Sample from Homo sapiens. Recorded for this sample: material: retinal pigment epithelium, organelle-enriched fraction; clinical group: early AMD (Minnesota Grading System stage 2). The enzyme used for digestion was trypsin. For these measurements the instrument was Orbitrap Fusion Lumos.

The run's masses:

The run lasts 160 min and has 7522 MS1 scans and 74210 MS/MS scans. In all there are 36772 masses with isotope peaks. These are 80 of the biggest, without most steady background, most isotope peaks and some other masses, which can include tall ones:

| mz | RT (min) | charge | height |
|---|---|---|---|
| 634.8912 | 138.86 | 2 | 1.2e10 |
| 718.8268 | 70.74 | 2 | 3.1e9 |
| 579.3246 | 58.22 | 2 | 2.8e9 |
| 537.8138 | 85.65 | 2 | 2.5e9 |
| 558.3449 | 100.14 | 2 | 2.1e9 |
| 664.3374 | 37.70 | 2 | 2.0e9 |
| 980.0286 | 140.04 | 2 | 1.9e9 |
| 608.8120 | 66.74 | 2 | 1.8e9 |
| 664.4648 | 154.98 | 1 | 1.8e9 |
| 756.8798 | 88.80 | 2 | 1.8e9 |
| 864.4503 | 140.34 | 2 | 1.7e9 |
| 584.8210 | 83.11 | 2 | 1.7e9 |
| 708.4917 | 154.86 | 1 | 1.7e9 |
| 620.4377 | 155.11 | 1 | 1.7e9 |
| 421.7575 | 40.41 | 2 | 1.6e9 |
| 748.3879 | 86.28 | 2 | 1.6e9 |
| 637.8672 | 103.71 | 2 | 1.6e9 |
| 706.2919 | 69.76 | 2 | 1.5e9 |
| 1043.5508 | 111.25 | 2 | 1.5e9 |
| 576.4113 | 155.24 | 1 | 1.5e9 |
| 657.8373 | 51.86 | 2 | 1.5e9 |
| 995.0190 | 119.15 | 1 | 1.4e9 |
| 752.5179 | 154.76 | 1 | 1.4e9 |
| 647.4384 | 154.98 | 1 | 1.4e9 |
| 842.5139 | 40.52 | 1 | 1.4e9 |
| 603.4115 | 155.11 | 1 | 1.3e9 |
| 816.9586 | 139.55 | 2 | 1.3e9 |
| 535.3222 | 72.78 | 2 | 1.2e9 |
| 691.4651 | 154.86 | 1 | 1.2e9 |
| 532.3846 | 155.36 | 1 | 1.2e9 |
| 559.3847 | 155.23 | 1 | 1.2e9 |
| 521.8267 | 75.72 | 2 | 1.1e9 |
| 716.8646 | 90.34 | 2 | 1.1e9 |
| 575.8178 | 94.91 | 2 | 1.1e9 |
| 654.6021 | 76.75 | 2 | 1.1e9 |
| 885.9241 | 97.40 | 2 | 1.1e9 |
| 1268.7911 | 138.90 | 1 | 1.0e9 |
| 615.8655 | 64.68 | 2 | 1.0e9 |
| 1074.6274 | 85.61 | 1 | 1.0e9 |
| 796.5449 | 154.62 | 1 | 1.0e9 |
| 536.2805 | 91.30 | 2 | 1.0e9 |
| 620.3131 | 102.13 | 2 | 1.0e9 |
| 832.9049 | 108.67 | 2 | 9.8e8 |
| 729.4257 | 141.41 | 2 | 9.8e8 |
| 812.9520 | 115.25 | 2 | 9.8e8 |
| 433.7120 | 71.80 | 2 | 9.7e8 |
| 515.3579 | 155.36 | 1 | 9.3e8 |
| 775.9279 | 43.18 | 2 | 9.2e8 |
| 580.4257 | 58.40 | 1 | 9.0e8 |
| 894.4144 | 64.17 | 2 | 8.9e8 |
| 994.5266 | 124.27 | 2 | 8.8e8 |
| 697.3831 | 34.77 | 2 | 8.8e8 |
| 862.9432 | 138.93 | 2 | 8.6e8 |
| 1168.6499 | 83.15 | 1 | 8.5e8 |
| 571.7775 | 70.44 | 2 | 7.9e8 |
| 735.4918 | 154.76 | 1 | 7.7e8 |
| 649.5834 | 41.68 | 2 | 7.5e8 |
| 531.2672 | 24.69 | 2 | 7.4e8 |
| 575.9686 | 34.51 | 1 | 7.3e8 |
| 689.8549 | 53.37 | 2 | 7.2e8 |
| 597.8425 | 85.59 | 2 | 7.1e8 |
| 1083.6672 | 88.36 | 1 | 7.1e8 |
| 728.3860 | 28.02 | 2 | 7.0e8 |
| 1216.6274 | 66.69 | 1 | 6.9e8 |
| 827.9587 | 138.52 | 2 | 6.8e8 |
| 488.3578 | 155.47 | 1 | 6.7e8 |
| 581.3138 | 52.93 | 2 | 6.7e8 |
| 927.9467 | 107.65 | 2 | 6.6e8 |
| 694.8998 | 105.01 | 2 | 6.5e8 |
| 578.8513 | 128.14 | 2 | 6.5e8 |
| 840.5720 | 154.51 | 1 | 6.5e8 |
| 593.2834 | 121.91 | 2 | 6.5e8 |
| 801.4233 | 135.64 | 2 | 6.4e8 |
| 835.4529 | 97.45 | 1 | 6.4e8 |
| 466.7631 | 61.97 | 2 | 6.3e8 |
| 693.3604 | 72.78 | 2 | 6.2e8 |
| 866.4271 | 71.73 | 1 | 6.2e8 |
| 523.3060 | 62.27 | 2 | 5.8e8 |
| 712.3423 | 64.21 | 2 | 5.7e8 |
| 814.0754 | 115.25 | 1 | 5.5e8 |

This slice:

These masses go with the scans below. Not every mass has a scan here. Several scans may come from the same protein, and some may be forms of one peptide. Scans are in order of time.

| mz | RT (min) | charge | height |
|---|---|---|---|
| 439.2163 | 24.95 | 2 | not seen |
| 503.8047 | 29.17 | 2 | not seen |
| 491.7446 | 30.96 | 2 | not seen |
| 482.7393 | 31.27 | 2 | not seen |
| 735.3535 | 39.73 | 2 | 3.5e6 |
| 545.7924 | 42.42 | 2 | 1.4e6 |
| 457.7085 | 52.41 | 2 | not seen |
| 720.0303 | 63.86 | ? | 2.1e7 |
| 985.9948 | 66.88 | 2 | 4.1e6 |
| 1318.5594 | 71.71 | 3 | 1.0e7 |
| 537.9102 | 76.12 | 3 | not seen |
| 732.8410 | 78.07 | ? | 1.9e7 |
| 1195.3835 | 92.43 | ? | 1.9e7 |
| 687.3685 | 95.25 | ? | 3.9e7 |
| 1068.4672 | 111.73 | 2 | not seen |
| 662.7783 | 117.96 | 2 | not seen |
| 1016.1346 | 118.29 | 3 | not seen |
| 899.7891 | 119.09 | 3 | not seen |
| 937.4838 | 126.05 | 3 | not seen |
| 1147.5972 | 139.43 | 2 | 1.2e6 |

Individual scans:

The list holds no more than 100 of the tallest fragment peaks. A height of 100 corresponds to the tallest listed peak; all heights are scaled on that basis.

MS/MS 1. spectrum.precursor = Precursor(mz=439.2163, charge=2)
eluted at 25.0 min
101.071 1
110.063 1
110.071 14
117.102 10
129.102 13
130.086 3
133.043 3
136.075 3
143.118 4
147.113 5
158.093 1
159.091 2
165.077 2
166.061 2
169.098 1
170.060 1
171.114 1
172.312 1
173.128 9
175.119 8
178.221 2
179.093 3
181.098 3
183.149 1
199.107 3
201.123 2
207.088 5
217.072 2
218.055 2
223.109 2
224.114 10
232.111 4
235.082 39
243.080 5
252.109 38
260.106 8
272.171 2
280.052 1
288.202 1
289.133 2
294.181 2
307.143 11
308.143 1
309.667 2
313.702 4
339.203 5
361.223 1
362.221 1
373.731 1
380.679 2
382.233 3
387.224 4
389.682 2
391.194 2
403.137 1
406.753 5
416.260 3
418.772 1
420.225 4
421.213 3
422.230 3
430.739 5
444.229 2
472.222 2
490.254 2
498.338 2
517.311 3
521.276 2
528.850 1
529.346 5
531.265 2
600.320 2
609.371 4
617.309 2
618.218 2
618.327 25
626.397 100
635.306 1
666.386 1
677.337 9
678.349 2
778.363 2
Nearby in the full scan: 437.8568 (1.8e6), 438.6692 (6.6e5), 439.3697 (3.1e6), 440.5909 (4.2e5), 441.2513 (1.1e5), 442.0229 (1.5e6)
Peaks accounted for: 147.113 [y1 +K]; 307.143 [y2 +C(cam)]; 420.225 [y3 +I]; 521.276 [y4 +T]; 618.327 [y5 +P]; 309.667 [y5++]; 778.363 [y6 +C(cam)]; 389.682 [y6++]; 260.106 [b2 +VC(cam)]; 129.102 [y1-H2O]; 130.086 [y1-NH3]; 289.133 [y2-H2O]; 600.320 [y5-H2O]; 380.679 [y6-H2O++]; 232.111 [a2]; 133.043 [imm(C(cam))]
Sequence: VC(cam)PTIC(cam)K (high, 99%)

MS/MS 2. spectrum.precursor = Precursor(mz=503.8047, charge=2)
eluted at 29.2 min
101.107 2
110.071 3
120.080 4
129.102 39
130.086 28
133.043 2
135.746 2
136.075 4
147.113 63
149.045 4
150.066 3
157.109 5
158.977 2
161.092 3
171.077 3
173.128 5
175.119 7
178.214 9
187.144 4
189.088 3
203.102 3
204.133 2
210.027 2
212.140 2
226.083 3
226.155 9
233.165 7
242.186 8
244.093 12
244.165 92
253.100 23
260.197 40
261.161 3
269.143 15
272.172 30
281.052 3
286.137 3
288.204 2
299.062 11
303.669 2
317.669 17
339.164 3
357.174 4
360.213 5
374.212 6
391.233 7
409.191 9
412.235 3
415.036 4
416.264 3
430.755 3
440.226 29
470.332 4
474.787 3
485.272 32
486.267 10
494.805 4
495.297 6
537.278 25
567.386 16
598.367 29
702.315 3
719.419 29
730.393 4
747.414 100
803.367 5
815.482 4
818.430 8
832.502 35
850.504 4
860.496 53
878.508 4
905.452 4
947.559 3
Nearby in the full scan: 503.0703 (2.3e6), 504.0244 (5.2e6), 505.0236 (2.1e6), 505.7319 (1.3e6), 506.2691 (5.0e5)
Peaks accounted for: 147.113 [y1 +K]; 260.197 [y2 +I]; 470.332 [y4 +PL]; 567.386 [y5 +P]; 850.504 [y8 +PGE]; 440.226 [b4]; 537.278 [b5 +P]; 269.143 [b5++]; 317.669 [b6++ +P]; 747.414 [b7 +L]; 374.212 [b7++]; 860.496 [b8 +I]; 430.755 [b8++]; 129.102 [y1-H2O]; 130.086 [y1-NH3]; 242.186 [y2-H2O]; 730.393 [b7-NH3]; 719.419 [a7]; 832.502 [a8]; 494.805 [p-H2O++]; 495.297 [p-NH3++]; 101.107 [imm(K)]
Sequence: RPGEPPLIK (high, 99%)

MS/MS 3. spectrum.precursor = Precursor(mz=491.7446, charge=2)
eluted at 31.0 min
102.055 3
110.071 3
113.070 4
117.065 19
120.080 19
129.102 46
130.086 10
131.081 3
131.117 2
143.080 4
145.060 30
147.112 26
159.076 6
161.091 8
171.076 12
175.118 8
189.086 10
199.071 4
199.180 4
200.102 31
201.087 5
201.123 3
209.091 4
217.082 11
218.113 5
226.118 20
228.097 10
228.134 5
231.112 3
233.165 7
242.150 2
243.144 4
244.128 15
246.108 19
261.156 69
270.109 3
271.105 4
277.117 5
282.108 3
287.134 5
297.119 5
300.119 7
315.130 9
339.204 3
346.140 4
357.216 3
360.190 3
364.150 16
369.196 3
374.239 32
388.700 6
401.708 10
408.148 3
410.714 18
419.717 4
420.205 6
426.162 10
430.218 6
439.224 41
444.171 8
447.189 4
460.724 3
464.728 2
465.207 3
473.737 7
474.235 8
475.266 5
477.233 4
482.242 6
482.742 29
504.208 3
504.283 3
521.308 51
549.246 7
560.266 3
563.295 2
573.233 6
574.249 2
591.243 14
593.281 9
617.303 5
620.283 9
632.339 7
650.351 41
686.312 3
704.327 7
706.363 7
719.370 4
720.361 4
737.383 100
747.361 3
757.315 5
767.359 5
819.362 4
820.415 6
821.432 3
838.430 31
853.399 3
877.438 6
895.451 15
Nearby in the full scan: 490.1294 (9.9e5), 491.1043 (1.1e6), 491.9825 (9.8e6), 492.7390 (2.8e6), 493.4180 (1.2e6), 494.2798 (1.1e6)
Peaks accounted for: 147.112 [y1 +K]; 261.156 [y2 +N]; 374.239 [y3 +L]; 521.308 [y4 +F]; 650.351 [y5 +E]; 737.383 [y6 +S]; 369.196 [y6++]; 838.430 [y7 +T]; 419.717 [y7++]; 895.451 [y8 +G]; 145.060 [b2 +SG]; 246.108 [b3 +T]; 129.102 [y1-H2O]; 130.086 [y1-NH3]; 243.144 [y2-H2O]; 244.128 [y2-NH3]; 357.216 [y3-NH3]; 504.283 [y4-NH3]; 632.339 [y5-H2O]; 719.370 [y6-H2O]; 720.361 [y6-NH3]; 360.190 [y6-H2O++]; 820.415 [y7-H2O]; 410.714 [y7-H2O++]; 877.438 [y8-H2O]; 439.224 [y8-H2O++]; 228.097 [b3-H2O]; 315.130 [b4-H2O]; 444.171 [b5-H2O]; 591.243 [b6-H2O]; 704.327 [b7-H2O]; 117.065 [a2]; 218.113 [a3]; 482.742 [p-H2O++]; 131.081 [internal GT-CO]; 159.076 [internal GT]; 161.091 [internal TS-CO]; 171.076 [internal TS-H2O]; 189.086 [internal TS]; 199.071 [internal SE-H2O]; 217.082 [internal SE]; 228.134 [internal LN]; 277.117 [internal EF]; 346.140 [internal SEF-H2O]; 364.150 [internal SEF]; 477.233 [internal SEFL]; 102.055 [imm(E)]; 120.080 [imm(F)]
Sequence: SGTSEFLNK (high, 99%)

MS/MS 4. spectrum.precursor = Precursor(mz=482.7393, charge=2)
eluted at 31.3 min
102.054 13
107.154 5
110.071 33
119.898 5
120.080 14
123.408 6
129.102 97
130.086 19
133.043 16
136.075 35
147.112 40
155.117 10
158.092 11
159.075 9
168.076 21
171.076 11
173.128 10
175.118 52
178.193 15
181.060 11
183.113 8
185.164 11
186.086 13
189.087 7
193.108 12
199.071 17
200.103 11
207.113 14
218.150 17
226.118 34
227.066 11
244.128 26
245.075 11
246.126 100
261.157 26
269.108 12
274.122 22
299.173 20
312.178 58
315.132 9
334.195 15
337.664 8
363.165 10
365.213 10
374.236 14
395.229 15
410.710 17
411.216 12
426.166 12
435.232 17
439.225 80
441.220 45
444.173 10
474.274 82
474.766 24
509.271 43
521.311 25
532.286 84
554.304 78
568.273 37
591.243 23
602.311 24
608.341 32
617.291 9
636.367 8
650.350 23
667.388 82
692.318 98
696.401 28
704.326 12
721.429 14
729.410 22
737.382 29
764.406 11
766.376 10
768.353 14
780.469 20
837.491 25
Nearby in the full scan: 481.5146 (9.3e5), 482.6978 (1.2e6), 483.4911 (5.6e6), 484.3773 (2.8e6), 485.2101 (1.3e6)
Against scan 3, this peptide measures about 18.01 Da lighter. Recurring here: that scan's y1, y2, y3, y4, y5 and y6. Moved by the same mass, divided by the ion's charge: scan 3's y7++ to 410.710.
Peaks accounted for: 147.112 [y1 +K]; 261.157 [y2 +N]; 374.236 [y3 +L]; 521.311 [y4 +F]; 650.350 [y5 +E]; 737.382 [y6 +S]; 410.710 [y7++ +T(-h2o)]; 439.225 [y8++ +G]; 315.132 [b4]; 444.173 [b5 +E]; 591.243 [b6 +F]; 704.326 [b7 +L]; 129.102 [y1-H2O]; 130.086 [y1-NH3]; 244.128 [y2-NH3]; 426.166 [b5-H2O]; 200.103 [a3]; 102.054 [imm(E)]; 120.080 [imm(F)]
Sequence: SGT(-h2o)SEFLNK (medium, 65%); else S(-h2o)GTSEFLNK (very low, 20%)
Same sequence; the site is what is uncertain.

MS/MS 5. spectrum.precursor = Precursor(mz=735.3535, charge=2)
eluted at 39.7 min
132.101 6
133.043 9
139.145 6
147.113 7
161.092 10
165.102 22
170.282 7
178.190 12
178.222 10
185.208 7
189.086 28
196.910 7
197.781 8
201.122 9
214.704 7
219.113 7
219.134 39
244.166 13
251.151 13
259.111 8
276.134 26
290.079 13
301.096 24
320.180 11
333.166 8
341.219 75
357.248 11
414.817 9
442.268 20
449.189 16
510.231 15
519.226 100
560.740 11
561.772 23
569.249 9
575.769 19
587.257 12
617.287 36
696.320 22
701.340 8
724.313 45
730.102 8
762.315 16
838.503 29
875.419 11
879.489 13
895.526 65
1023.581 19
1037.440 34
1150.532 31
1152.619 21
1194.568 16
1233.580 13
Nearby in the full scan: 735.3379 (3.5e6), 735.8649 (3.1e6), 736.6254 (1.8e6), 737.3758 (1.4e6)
Peaks accounted for: 132.101 [y1 +L]; 219.134 [y2 +S]; 320.180 [y3 +T]; 1194.568 [y11]; 276.134 [b2 +FQ]; 587.257 [b5 +SSH]; 724.313 [b6 +H]; 1037.440 [b9 +PTD]; 519.226 [b9++]; 1150.532 [b10 +I]; 575.769 [b10++]; 201.122 [y2-H2O]; 259.111 [b2-NH3]; 569.249 [b5-H2O]; 1233.580 [b11-H2O]; 617.287 [b11-H2O++]; 696.320 [a6]; 161.092 [internal TS-CO]; 189.086 [internal TS]; 449.189 [internal SSHH]
Sequence: FQSSHHPTDITSL (high, 99%)

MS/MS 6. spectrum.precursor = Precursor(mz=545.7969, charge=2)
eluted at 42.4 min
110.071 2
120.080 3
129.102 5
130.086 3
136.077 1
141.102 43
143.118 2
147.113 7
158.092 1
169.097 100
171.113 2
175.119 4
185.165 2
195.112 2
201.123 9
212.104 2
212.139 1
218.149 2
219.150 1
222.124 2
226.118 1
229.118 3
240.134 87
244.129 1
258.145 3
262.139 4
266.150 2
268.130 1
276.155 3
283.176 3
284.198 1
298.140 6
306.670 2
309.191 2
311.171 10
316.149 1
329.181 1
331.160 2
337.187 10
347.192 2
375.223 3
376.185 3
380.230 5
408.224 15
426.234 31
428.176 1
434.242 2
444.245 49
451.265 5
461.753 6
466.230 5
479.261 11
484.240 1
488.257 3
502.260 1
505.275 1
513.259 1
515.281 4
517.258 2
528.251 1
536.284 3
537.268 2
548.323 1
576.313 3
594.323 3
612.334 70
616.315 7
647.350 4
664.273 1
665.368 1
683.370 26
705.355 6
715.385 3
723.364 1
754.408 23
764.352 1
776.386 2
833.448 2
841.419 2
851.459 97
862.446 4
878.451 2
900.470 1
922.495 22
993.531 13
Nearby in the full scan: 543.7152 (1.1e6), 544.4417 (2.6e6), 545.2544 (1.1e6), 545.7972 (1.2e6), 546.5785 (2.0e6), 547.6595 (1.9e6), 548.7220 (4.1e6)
Peaks accounted for: 147.113 [y1 +K]; 276.155 [y2 +E]; 347.192 [y3 +A]; 444.245 [y4 +P]; 515.281 [y5 +A]; 612.334 [y6 +P]; 306.670 [y6++]; 683.370 [y7 +A]; 754.408 [y8 +A]; 851.459 [y9 +P]; 426.234 [y9++]; 922.495 [y10 +A]; 461.753 [y10++]; 993.531 [y11 +A]; 169.097 [b2 +PA]; 240.134 [b3 +A]; 337.187 [b4 +P]; 408.224 [b5 +A]; 479.261 [b6 +A]; 576.313 [b7 +P]; 647.350 [b8 +A]; 129.102 [y1-H2O]; 130.086 [y1-NH3]; 258.145 [y2-H2O]; 329.181 [y3-H2O]; 594.323 [y6-H2O]; 833.448 [y9-H2O]; 222.124 [b3-H2O]; 141.102 [a2]; 212.139 [a3]; 309.191 [a4]; 380.230 [a5]; 451.265 [a6]; 266.150 [internal PAP]; 298.140 [internal PAE]; 311.171 [internal AAPA]; 466.230 [internal PAPAE]; 505.275 [internal PAAPAP]
Sequence: PAAPAAPAPAEK (high, 99%)

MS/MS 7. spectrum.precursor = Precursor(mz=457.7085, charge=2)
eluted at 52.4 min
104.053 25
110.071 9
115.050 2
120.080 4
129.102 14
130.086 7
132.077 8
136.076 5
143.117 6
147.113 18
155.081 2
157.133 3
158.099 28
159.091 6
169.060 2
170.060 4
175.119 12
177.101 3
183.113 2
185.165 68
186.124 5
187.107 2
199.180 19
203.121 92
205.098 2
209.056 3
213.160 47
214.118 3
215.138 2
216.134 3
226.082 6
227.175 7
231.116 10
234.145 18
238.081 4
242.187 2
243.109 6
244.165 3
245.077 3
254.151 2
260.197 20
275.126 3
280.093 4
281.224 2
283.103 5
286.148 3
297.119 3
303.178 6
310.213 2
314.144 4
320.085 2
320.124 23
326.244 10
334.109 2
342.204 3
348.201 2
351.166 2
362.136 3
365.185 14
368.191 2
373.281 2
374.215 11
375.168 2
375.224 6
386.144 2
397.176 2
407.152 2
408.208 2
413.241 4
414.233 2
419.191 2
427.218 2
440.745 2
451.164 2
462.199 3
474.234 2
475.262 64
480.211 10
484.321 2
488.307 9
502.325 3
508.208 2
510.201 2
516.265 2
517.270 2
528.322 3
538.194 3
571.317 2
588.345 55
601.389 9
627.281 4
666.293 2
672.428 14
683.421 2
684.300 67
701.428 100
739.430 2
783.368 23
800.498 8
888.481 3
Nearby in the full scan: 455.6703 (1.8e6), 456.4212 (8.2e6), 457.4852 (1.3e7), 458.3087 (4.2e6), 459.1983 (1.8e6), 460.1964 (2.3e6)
Peaks accounted for: 147.113 [y1 +K]; 234.145 [y2 +S]; 365.185 [y3 +M]; 480.211 [y4 +D]; 627.281 [y5 +F]; 314.144 [y5++]; 684.300 [y6 +G]; 783.368 [y7 +V]; 231.116 [b2 +MV]; 129.102 [y1-H2O]; 130.086 [y1-NH3]; 216.134 [y2-H2O]; 462.199 [y4-H2O]; 666.293 [y6-H2O]; 203.121 [a2]; 320.124 [internal GFD]; 334.109 [internal DMS]; 419.191 [internal VGFD]; 451.164 [internal GFDM]; 104.053 [imm(M)]; 120.080 [imm(F)]
Sequence: MVGFDMSK (high, 99%)
Looks chimeric with: LVIITAGAR, 2+, precursor 457.29. Ions: 175.119 [y1]; 213.160 [b2]; 303.178 [y3]; 326.244 [b3]; 374.215 [y4]; 475.262 [y5]; 588.345 [y6]; 701.428 [y7]; 800.498 [y8]

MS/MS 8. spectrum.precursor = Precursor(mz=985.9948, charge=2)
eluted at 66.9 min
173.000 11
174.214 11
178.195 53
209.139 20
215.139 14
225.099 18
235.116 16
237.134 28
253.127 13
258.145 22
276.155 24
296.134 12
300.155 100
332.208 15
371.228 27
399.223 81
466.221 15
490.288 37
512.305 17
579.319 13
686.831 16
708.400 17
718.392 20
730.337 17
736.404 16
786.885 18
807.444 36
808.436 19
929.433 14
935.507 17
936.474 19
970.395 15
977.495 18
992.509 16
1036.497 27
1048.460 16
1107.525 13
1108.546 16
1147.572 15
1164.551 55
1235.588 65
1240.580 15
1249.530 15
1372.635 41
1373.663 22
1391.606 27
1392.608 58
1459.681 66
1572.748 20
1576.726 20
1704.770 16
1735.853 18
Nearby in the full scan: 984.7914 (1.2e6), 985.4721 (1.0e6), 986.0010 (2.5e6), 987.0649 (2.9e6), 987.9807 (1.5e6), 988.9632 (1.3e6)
Peaks accounted for: 276.155 [y2 +EK]; 490.288 [y4 +TL]; 1036.497 [y9]; 1107.525 [y10 +A]; 1164.551 [y11 +G]; 1235.588 [y12 +A]; 1372.635 [y13 +H]; 686.831 [y13++]; 1459.681 [y14 +S]; 730.337 [y14++]; 1572.748 [y15 +I]; 786.885 [y15++]; 300.155 [b3 +ADL]; 399.223 [b4 +V]; 512.305 [b5 +I]; 736.404 [b7 +SH]; 807.444 [b8 +A]; 935.507 [b10 +GA]; 992.509 [b11 +G]; 258.145 [y2-H2O]; 371.228 [y3-H2O]; 718.392 [b7-H2O]; 708.400 [a7]; 977.495 [p-NH3++]; 215.139 [internal TL]; 225.099 [internal SH]; 296.134 [internal SHA]
Sequence: ADLVISHAGAGSC(cam)LETLEK (high, 99%)

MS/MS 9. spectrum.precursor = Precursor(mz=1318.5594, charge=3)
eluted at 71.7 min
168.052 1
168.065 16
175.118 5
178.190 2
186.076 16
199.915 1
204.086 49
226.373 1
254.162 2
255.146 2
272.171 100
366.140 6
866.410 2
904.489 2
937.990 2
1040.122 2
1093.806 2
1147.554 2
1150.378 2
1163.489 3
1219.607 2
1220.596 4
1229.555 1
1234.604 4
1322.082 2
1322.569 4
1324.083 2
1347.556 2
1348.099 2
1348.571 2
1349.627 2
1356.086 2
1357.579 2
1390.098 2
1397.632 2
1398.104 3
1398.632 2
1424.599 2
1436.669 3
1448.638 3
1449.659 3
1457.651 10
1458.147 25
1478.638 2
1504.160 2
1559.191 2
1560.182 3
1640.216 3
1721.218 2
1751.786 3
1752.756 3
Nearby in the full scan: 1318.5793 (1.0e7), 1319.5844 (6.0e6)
Peaks accounted for: 175.118 [y1 +R]; 272.171 [y2 +P]; 904.489 [y8]; 1234.604 [y11 +SNE]; 1349.627 [y12 +D]; 1436.669 [y13 +S]; 1751.786 [y15 +WE]; 254.162 [y2-H2O]; 255.146 [y2-NH3]; 168.065 [HexNAc-2H2O]; 186.076 [HexNAc-H2O]; 204.086 [HexNAc]; 366.140 [HexHexNAc]; 1093.806 [Y3+++]; 1457.651 [Y1++]; 1559.191 [Y2++]; 1640.216 [Y3++]; 1721.218 [Y4++]; 1458.147 [Y1++ isotope]
Sequence: HNNDTQHIWESDSNEFSVIADPR plus an N-glycan near 1241 Da; its composition is open, taking the precursor as the M+1 isotope peak (fairly high, 90%)

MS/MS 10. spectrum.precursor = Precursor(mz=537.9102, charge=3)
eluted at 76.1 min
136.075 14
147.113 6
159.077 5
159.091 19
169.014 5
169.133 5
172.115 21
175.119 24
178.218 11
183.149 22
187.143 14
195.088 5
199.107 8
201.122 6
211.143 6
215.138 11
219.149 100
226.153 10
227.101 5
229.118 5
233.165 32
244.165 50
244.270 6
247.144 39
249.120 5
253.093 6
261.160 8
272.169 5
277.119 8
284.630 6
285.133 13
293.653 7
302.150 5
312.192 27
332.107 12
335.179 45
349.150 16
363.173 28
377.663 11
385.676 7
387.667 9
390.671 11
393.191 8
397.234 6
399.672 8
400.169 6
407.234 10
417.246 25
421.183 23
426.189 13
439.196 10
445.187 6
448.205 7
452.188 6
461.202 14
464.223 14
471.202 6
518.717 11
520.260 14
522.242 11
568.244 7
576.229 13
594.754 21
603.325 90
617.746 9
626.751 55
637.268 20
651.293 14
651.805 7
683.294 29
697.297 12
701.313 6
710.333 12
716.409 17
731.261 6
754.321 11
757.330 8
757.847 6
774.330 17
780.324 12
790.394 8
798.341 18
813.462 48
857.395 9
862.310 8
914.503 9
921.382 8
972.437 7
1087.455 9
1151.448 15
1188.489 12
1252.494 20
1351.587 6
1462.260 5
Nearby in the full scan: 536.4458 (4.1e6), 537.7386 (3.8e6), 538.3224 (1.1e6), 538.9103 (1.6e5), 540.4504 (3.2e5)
Peaks accounted for: 147.113 [y1 +K]; 244.165 [y2 +P]; 522.242 [y4 +MM(ox)]; 637.268 [y5 +D]; 774.330 [y6 +H]; 387.667 [y6++]; 461.202 [y7++ +F]; 518.717 [y8++ +D]; 1151.448 [y9 +D]; 576.229 [y9++]; 1252.494 [y10 +T]; 626.751 [y10++]; 683.294 [y11++ +I]; 247.144 [b2 +VF]; 226.153 [y2-H2O]; 710.333 [y6-CH4SO]; 857.395 [y7-CH4SO]; 1087.455 [y9-CH4SO]; 594.754 [y10-CH4SO++]; 617.746 [y10-H2O++]; 651.293 [y11-CH4SO++]; 219.149 [a2]; 332.107 [internal TDD]
Sequence: VFITDDFHDMM(ox)PK (low, 60%); else VFITDDFHDM(ox)MPK (very low, 35%)
Same sequence; the site is what is uncertain.

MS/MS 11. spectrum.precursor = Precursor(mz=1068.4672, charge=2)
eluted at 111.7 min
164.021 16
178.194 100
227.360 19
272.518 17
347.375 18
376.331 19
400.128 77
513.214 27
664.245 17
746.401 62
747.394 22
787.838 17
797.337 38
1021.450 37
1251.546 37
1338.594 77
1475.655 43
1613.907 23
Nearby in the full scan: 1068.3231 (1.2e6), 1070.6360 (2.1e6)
Peaks accounted for: none made
Sequence: unknown

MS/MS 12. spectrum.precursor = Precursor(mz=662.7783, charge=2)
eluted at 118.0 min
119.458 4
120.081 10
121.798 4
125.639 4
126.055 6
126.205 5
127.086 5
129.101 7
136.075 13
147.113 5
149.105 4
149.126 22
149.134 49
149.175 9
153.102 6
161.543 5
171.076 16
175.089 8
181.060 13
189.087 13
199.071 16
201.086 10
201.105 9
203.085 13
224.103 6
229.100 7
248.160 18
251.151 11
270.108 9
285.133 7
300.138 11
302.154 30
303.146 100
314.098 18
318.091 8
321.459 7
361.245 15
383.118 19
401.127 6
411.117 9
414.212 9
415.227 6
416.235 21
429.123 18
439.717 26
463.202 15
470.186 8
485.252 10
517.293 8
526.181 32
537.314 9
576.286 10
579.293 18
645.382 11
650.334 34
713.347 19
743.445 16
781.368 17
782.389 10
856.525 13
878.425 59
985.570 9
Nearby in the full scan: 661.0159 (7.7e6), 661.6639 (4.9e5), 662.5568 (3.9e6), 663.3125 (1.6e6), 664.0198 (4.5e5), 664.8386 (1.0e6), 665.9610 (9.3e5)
Peaks accounted for: 303.146 [y2 +HF]; 416.235 [y3 +I]; 579.293 [y4 +Y]; 650.334 [y5 +A]; 781.368 [y6 +M]; 878.425 [y7 +P]; 439.717 [y7++]; 199.071 [b2-H2O]; 314.098 [b3-H2O]; 429.123 [b4-H2O]; 526.181 [b5-H2O]; 189.087 [a2]; 175.089 [internal MA-CO]; 201.105 [internal PM-CO]; 203.085 [internal MA]; 229.100 [internal PM]; 251.151 [internal IH]; 300.138 [internal PMA]; 463.202 [internal PMAY]; 485.252 [internal AYIH]; 576.286 [internal PMAYI]; 713.347 [internal PMAYIH]; 120.081 [imm(F)]; 136.075 [imm(Y)]
Sequence: ESDDPMAYIHF (high, 99%)

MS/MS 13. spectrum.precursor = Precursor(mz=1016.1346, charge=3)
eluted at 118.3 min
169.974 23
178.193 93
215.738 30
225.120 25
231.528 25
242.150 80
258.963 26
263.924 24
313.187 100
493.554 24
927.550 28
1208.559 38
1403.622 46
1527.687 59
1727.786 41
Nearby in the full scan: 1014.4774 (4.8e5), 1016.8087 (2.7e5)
Peaks accounted for: 1208.559 [y10]; 1527.687 [y13 +GFD]; 1727.786 [y15 +SI]; 242.150 [b2 +IQ]; 313.187 [b3 +A]; 225.120 [b2-NH3]
Sequence: IQAIDATDSC(cam)IMSIGFDHMEGLEHVEK (low, 60%)

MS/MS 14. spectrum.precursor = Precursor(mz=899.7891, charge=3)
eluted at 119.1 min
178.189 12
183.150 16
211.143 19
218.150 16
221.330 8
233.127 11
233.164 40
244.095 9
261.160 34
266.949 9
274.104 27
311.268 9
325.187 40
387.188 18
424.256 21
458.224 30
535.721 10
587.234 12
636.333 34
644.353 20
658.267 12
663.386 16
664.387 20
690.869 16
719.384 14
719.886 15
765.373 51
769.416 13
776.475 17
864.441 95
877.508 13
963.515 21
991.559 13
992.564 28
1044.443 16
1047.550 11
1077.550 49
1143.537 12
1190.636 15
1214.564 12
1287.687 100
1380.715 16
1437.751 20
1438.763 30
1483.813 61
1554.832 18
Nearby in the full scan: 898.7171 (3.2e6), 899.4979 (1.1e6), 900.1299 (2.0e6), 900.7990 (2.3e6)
Peaks accounted for: 636.333 [y6]; 765.373 [y7 +E]; 864.441 [y8 +V]; 963.515 [y9 +V]; 1077.550 [y10 +N]; 1190.636 [y11 +L]; 1287.687 [y12 +P]; 644.353 [y12++]; 1483.813 [y14 +PV]; 1554.832 [y15 +A]; 274.104 [b3 +SDA]; 387.188 [b4 +L]; 458.224 [b5 +A]; 1044.443 [b10]; 1214.564 [b12 +VA]; 769.416 [y15-NH3++]; 183.150 [internal PL-CO]; 211.143 [internal PL]; 244.095 [internal DQ]; 325.187 [internal PLN]; 424.256 [internal VPLN]
Sequence: SDALAVEDDQVAPVPLNVVETSSSVR (high, 99%)

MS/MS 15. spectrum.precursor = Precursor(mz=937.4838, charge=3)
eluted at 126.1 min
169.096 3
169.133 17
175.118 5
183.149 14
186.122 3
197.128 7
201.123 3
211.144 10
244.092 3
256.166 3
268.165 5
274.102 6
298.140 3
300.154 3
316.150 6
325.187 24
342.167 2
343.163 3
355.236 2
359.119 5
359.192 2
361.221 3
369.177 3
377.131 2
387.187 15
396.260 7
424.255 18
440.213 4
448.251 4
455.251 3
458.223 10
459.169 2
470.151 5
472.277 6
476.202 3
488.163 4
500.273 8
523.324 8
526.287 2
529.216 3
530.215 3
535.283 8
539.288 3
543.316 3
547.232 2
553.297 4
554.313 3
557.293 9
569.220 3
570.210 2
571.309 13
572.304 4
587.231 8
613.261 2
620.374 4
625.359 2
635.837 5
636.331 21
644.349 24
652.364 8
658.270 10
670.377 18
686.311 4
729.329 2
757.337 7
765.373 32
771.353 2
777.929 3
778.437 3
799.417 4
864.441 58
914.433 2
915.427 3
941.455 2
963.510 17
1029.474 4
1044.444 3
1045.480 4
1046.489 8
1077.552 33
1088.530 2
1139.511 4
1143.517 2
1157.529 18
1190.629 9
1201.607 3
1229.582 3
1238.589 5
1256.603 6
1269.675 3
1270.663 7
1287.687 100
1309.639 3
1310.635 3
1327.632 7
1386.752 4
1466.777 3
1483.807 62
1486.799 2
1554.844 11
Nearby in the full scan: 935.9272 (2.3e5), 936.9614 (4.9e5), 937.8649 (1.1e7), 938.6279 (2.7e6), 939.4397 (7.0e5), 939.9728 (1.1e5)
Against scan 14, the neutral mass is about 113.08 Da heavier. Shared peaks include that scan's y8, y9, y10, y11, y12, y12++, y14 and y15. Moved by the same mass: scan 14's b3 to 387.187 (b4 here), b4 to 500.273 (b5 here), b5 to 571.309 (b6 here), b10 to 1157.529 (b11 here), b12 to 1327.632 (b13 here).
Peaks accounted for: 175.118 [y1 +R]; 361.221 [y3 +SV]; 448.251 [y4 +S]; 535.283 [y5 +S]; 636.331 [y6 +T]; 765.373 [y7 +E]; 864.441 [y8 +V]; 963.510 [y9 +V]; 1077.552 [y10 +N]; 1190.629 [y11 +L]; 1287.687 [y12 +P]; 644.349 [y12++]; 1386.752 [y13 +V]; 1483.807 [y14 +P]; 1554.844 [y15 +A]; 777.929 [y15++]; 201.123 [b2 +LS]; 316.150 [b3 +D]; 387.187 [b4 +A]; 500.273 [b5 +L]; 571.309 [b6 +A]; 670.377 [b7 +V]; 799.417 [b8 +E]; 1029.474 [b10 +DD]; 1157.529 [b11 +Q]; 1256.603 [b12 +V]; 1327.632 [b13 +A]; 1269.675 [y12-H2O]; 1270.663 [y12-NH3]; 635.837 [y12-NH3++]; 1466.777 [y14-NH3]; 298.140 [b3-H2O]; 369.177 [b4-H2O]; 553.297 [b6-H2O]; 652.364 [b7-H2O]; 1139.511 [b11-H2O]; 1238.589 [b12-H2O]; 1309.639 [b13-H2O]; 359.192 [a4]; 472.277 [a5]; 543.316 [a6]; 169.096 [internal AP]; 169.133 [internal PV-CO]; 183.149 [internal PL-CO]; 197.128 [internal PV]; 211.144 [internal PL]; 244.092 [internal DQ]; 256.166 [internal ALA]; 268.165 [internal VAP]; 274.102 [internal SDA]; 300.154 [internal DAL]; 325.187 [internal PLN]; 343.163 [internal DQV]; 355.236 [internal ALAV]; 359.119 [internal DDQ]; 424.255 [internal VPLN]; 459.169 [internal VEDD]; 488.163 [internal EDDQ]; 523.324 [internal PLNVV]; 620.374 [internal PVPLNV]; 778.437 [y15++ isotope]; 1310.635 [b13-H2O isotope]
Sequence: LSDALAVEDDQVAPVPLNVVETSSSVR (high, 99%)

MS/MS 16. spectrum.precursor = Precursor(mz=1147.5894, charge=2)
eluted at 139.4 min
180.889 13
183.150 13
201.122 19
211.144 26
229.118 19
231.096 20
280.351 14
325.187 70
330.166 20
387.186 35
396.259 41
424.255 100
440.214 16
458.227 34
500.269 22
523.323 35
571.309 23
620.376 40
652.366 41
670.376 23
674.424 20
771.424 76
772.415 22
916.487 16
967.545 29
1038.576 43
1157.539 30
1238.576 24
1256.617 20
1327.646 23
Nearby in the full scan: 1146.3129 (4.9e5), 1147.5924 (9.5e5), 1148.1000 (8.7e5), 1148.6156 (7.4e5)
Compared with scan 15, the neutral mass is about 516.27 Da lighter. Recurring here: that scan's b2, b4, b5, b6, b7, b11, b12 and b13. Moved by the same mass: scan 15's y12 to 771.424 (y7 here), y14 to 967.545 (y9 here), y15 to 1038.576 (y10 here).
Peaks accounted for: 771.424 [y7]; 967.545 [y9 +PV]; 1038.576 [y10 +A]; 201.122 [b2 +LS]; 387.186 [b4 +DA]; 500.269 [b5 +L]; 571.309 [b6 +A]; 670.376 [b7 +V]; 1157.539 [b11]; 1256.617 [b12 +V]; 1327.646 [b13 +A]; 231.096 [y2-H2O]; 330.166 [y3-H2O]; 652.366 [b7-H2O]; 1238.576 [b12-H2O]; 183.150 [internal PL-CO]; 211.144 [internal PL]; 229.118 [internal VE]; 325.187 [internal PLN]; 424.255 [internal VPLN]; 523.323 [internal PLNVV]; 620.376 [internal PVPLNV]
Sequence: LSDALAVEDDQVAPVPLNVVET (fairly high, 90%)

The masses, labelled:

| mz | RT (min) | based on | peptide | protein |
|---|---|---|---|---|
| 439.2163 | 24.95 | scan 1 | VC(cam)PTIC(cam)K | INSR |
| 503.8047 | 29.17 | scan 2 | RPGEPPLIK | CYP7B1 |
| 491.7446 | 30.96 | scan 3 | SGTSEFLNK | HSP90B1 |
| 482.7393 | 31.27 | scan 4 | SGT(-h2o)SEFLNK (site uncertain) | HSP90B1 |
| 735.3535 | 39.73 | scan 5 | FQSSHHPTDITSL | HSP90B1 |
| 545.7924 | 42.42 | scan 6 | PAAPAAPAPAEK | H1-4 |
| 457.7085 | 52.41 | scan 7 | MVGFDMSK | SCP2 |
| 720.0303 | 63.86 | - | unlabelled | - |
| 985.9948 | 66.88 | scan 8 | ADLVISHAGAGSC(cam)LETLEK | ALG13 (or a close relative) |
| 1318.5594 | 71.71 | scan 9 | HNNDTQHIWESDSNEFSVIADPR with an N-glycan of about 1241 Da, composition not settled, taking the precursor as the M+1 isotope peak | HSP90B1 |
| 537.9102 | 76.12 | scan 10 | VFITDDFHDMM(ox)PK (site uncertain) | HSP90B1 |
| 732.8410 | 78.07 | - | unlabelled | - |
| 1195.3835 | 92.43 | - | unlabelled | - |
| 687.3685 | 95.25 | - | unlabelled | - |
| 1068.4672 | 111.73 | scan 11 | unlabelled | - |
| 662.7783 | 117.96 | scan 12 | ESDDPMAYIHF | HSP90B1 |
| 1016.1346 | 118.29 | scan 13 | IQAIDATDSC(cam)IMSIGFDHMEGLEHVEK (uncertain) | DMAC2L, if the peptide is right |
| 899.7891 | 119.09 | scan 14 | SDALAVEDDQVAPVPLNVVETSSSVR | KTN1 |
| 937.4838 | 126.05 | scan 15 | LSDALAVEDDQVAPVPLNVVETSSSVR | KTN1 |
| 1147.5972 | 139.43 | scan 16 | LSDALAVEDDQVAPVPLNVVET | KTN1 |

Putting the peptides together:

- Scans 3, 4, 5, 9, 10 and 12: 5 peptides of Endoplasmin (HSP90B1, P14625). These scans cover residues 169-177, 215-237, 365-375, 416-428 and 512-524 of its 803 residues.
- Scans 14, 15 and 16: 3 peptides of Kinectin (KTN1, Q86UP2). These scans cover residues 86-112 of its 1357 residues.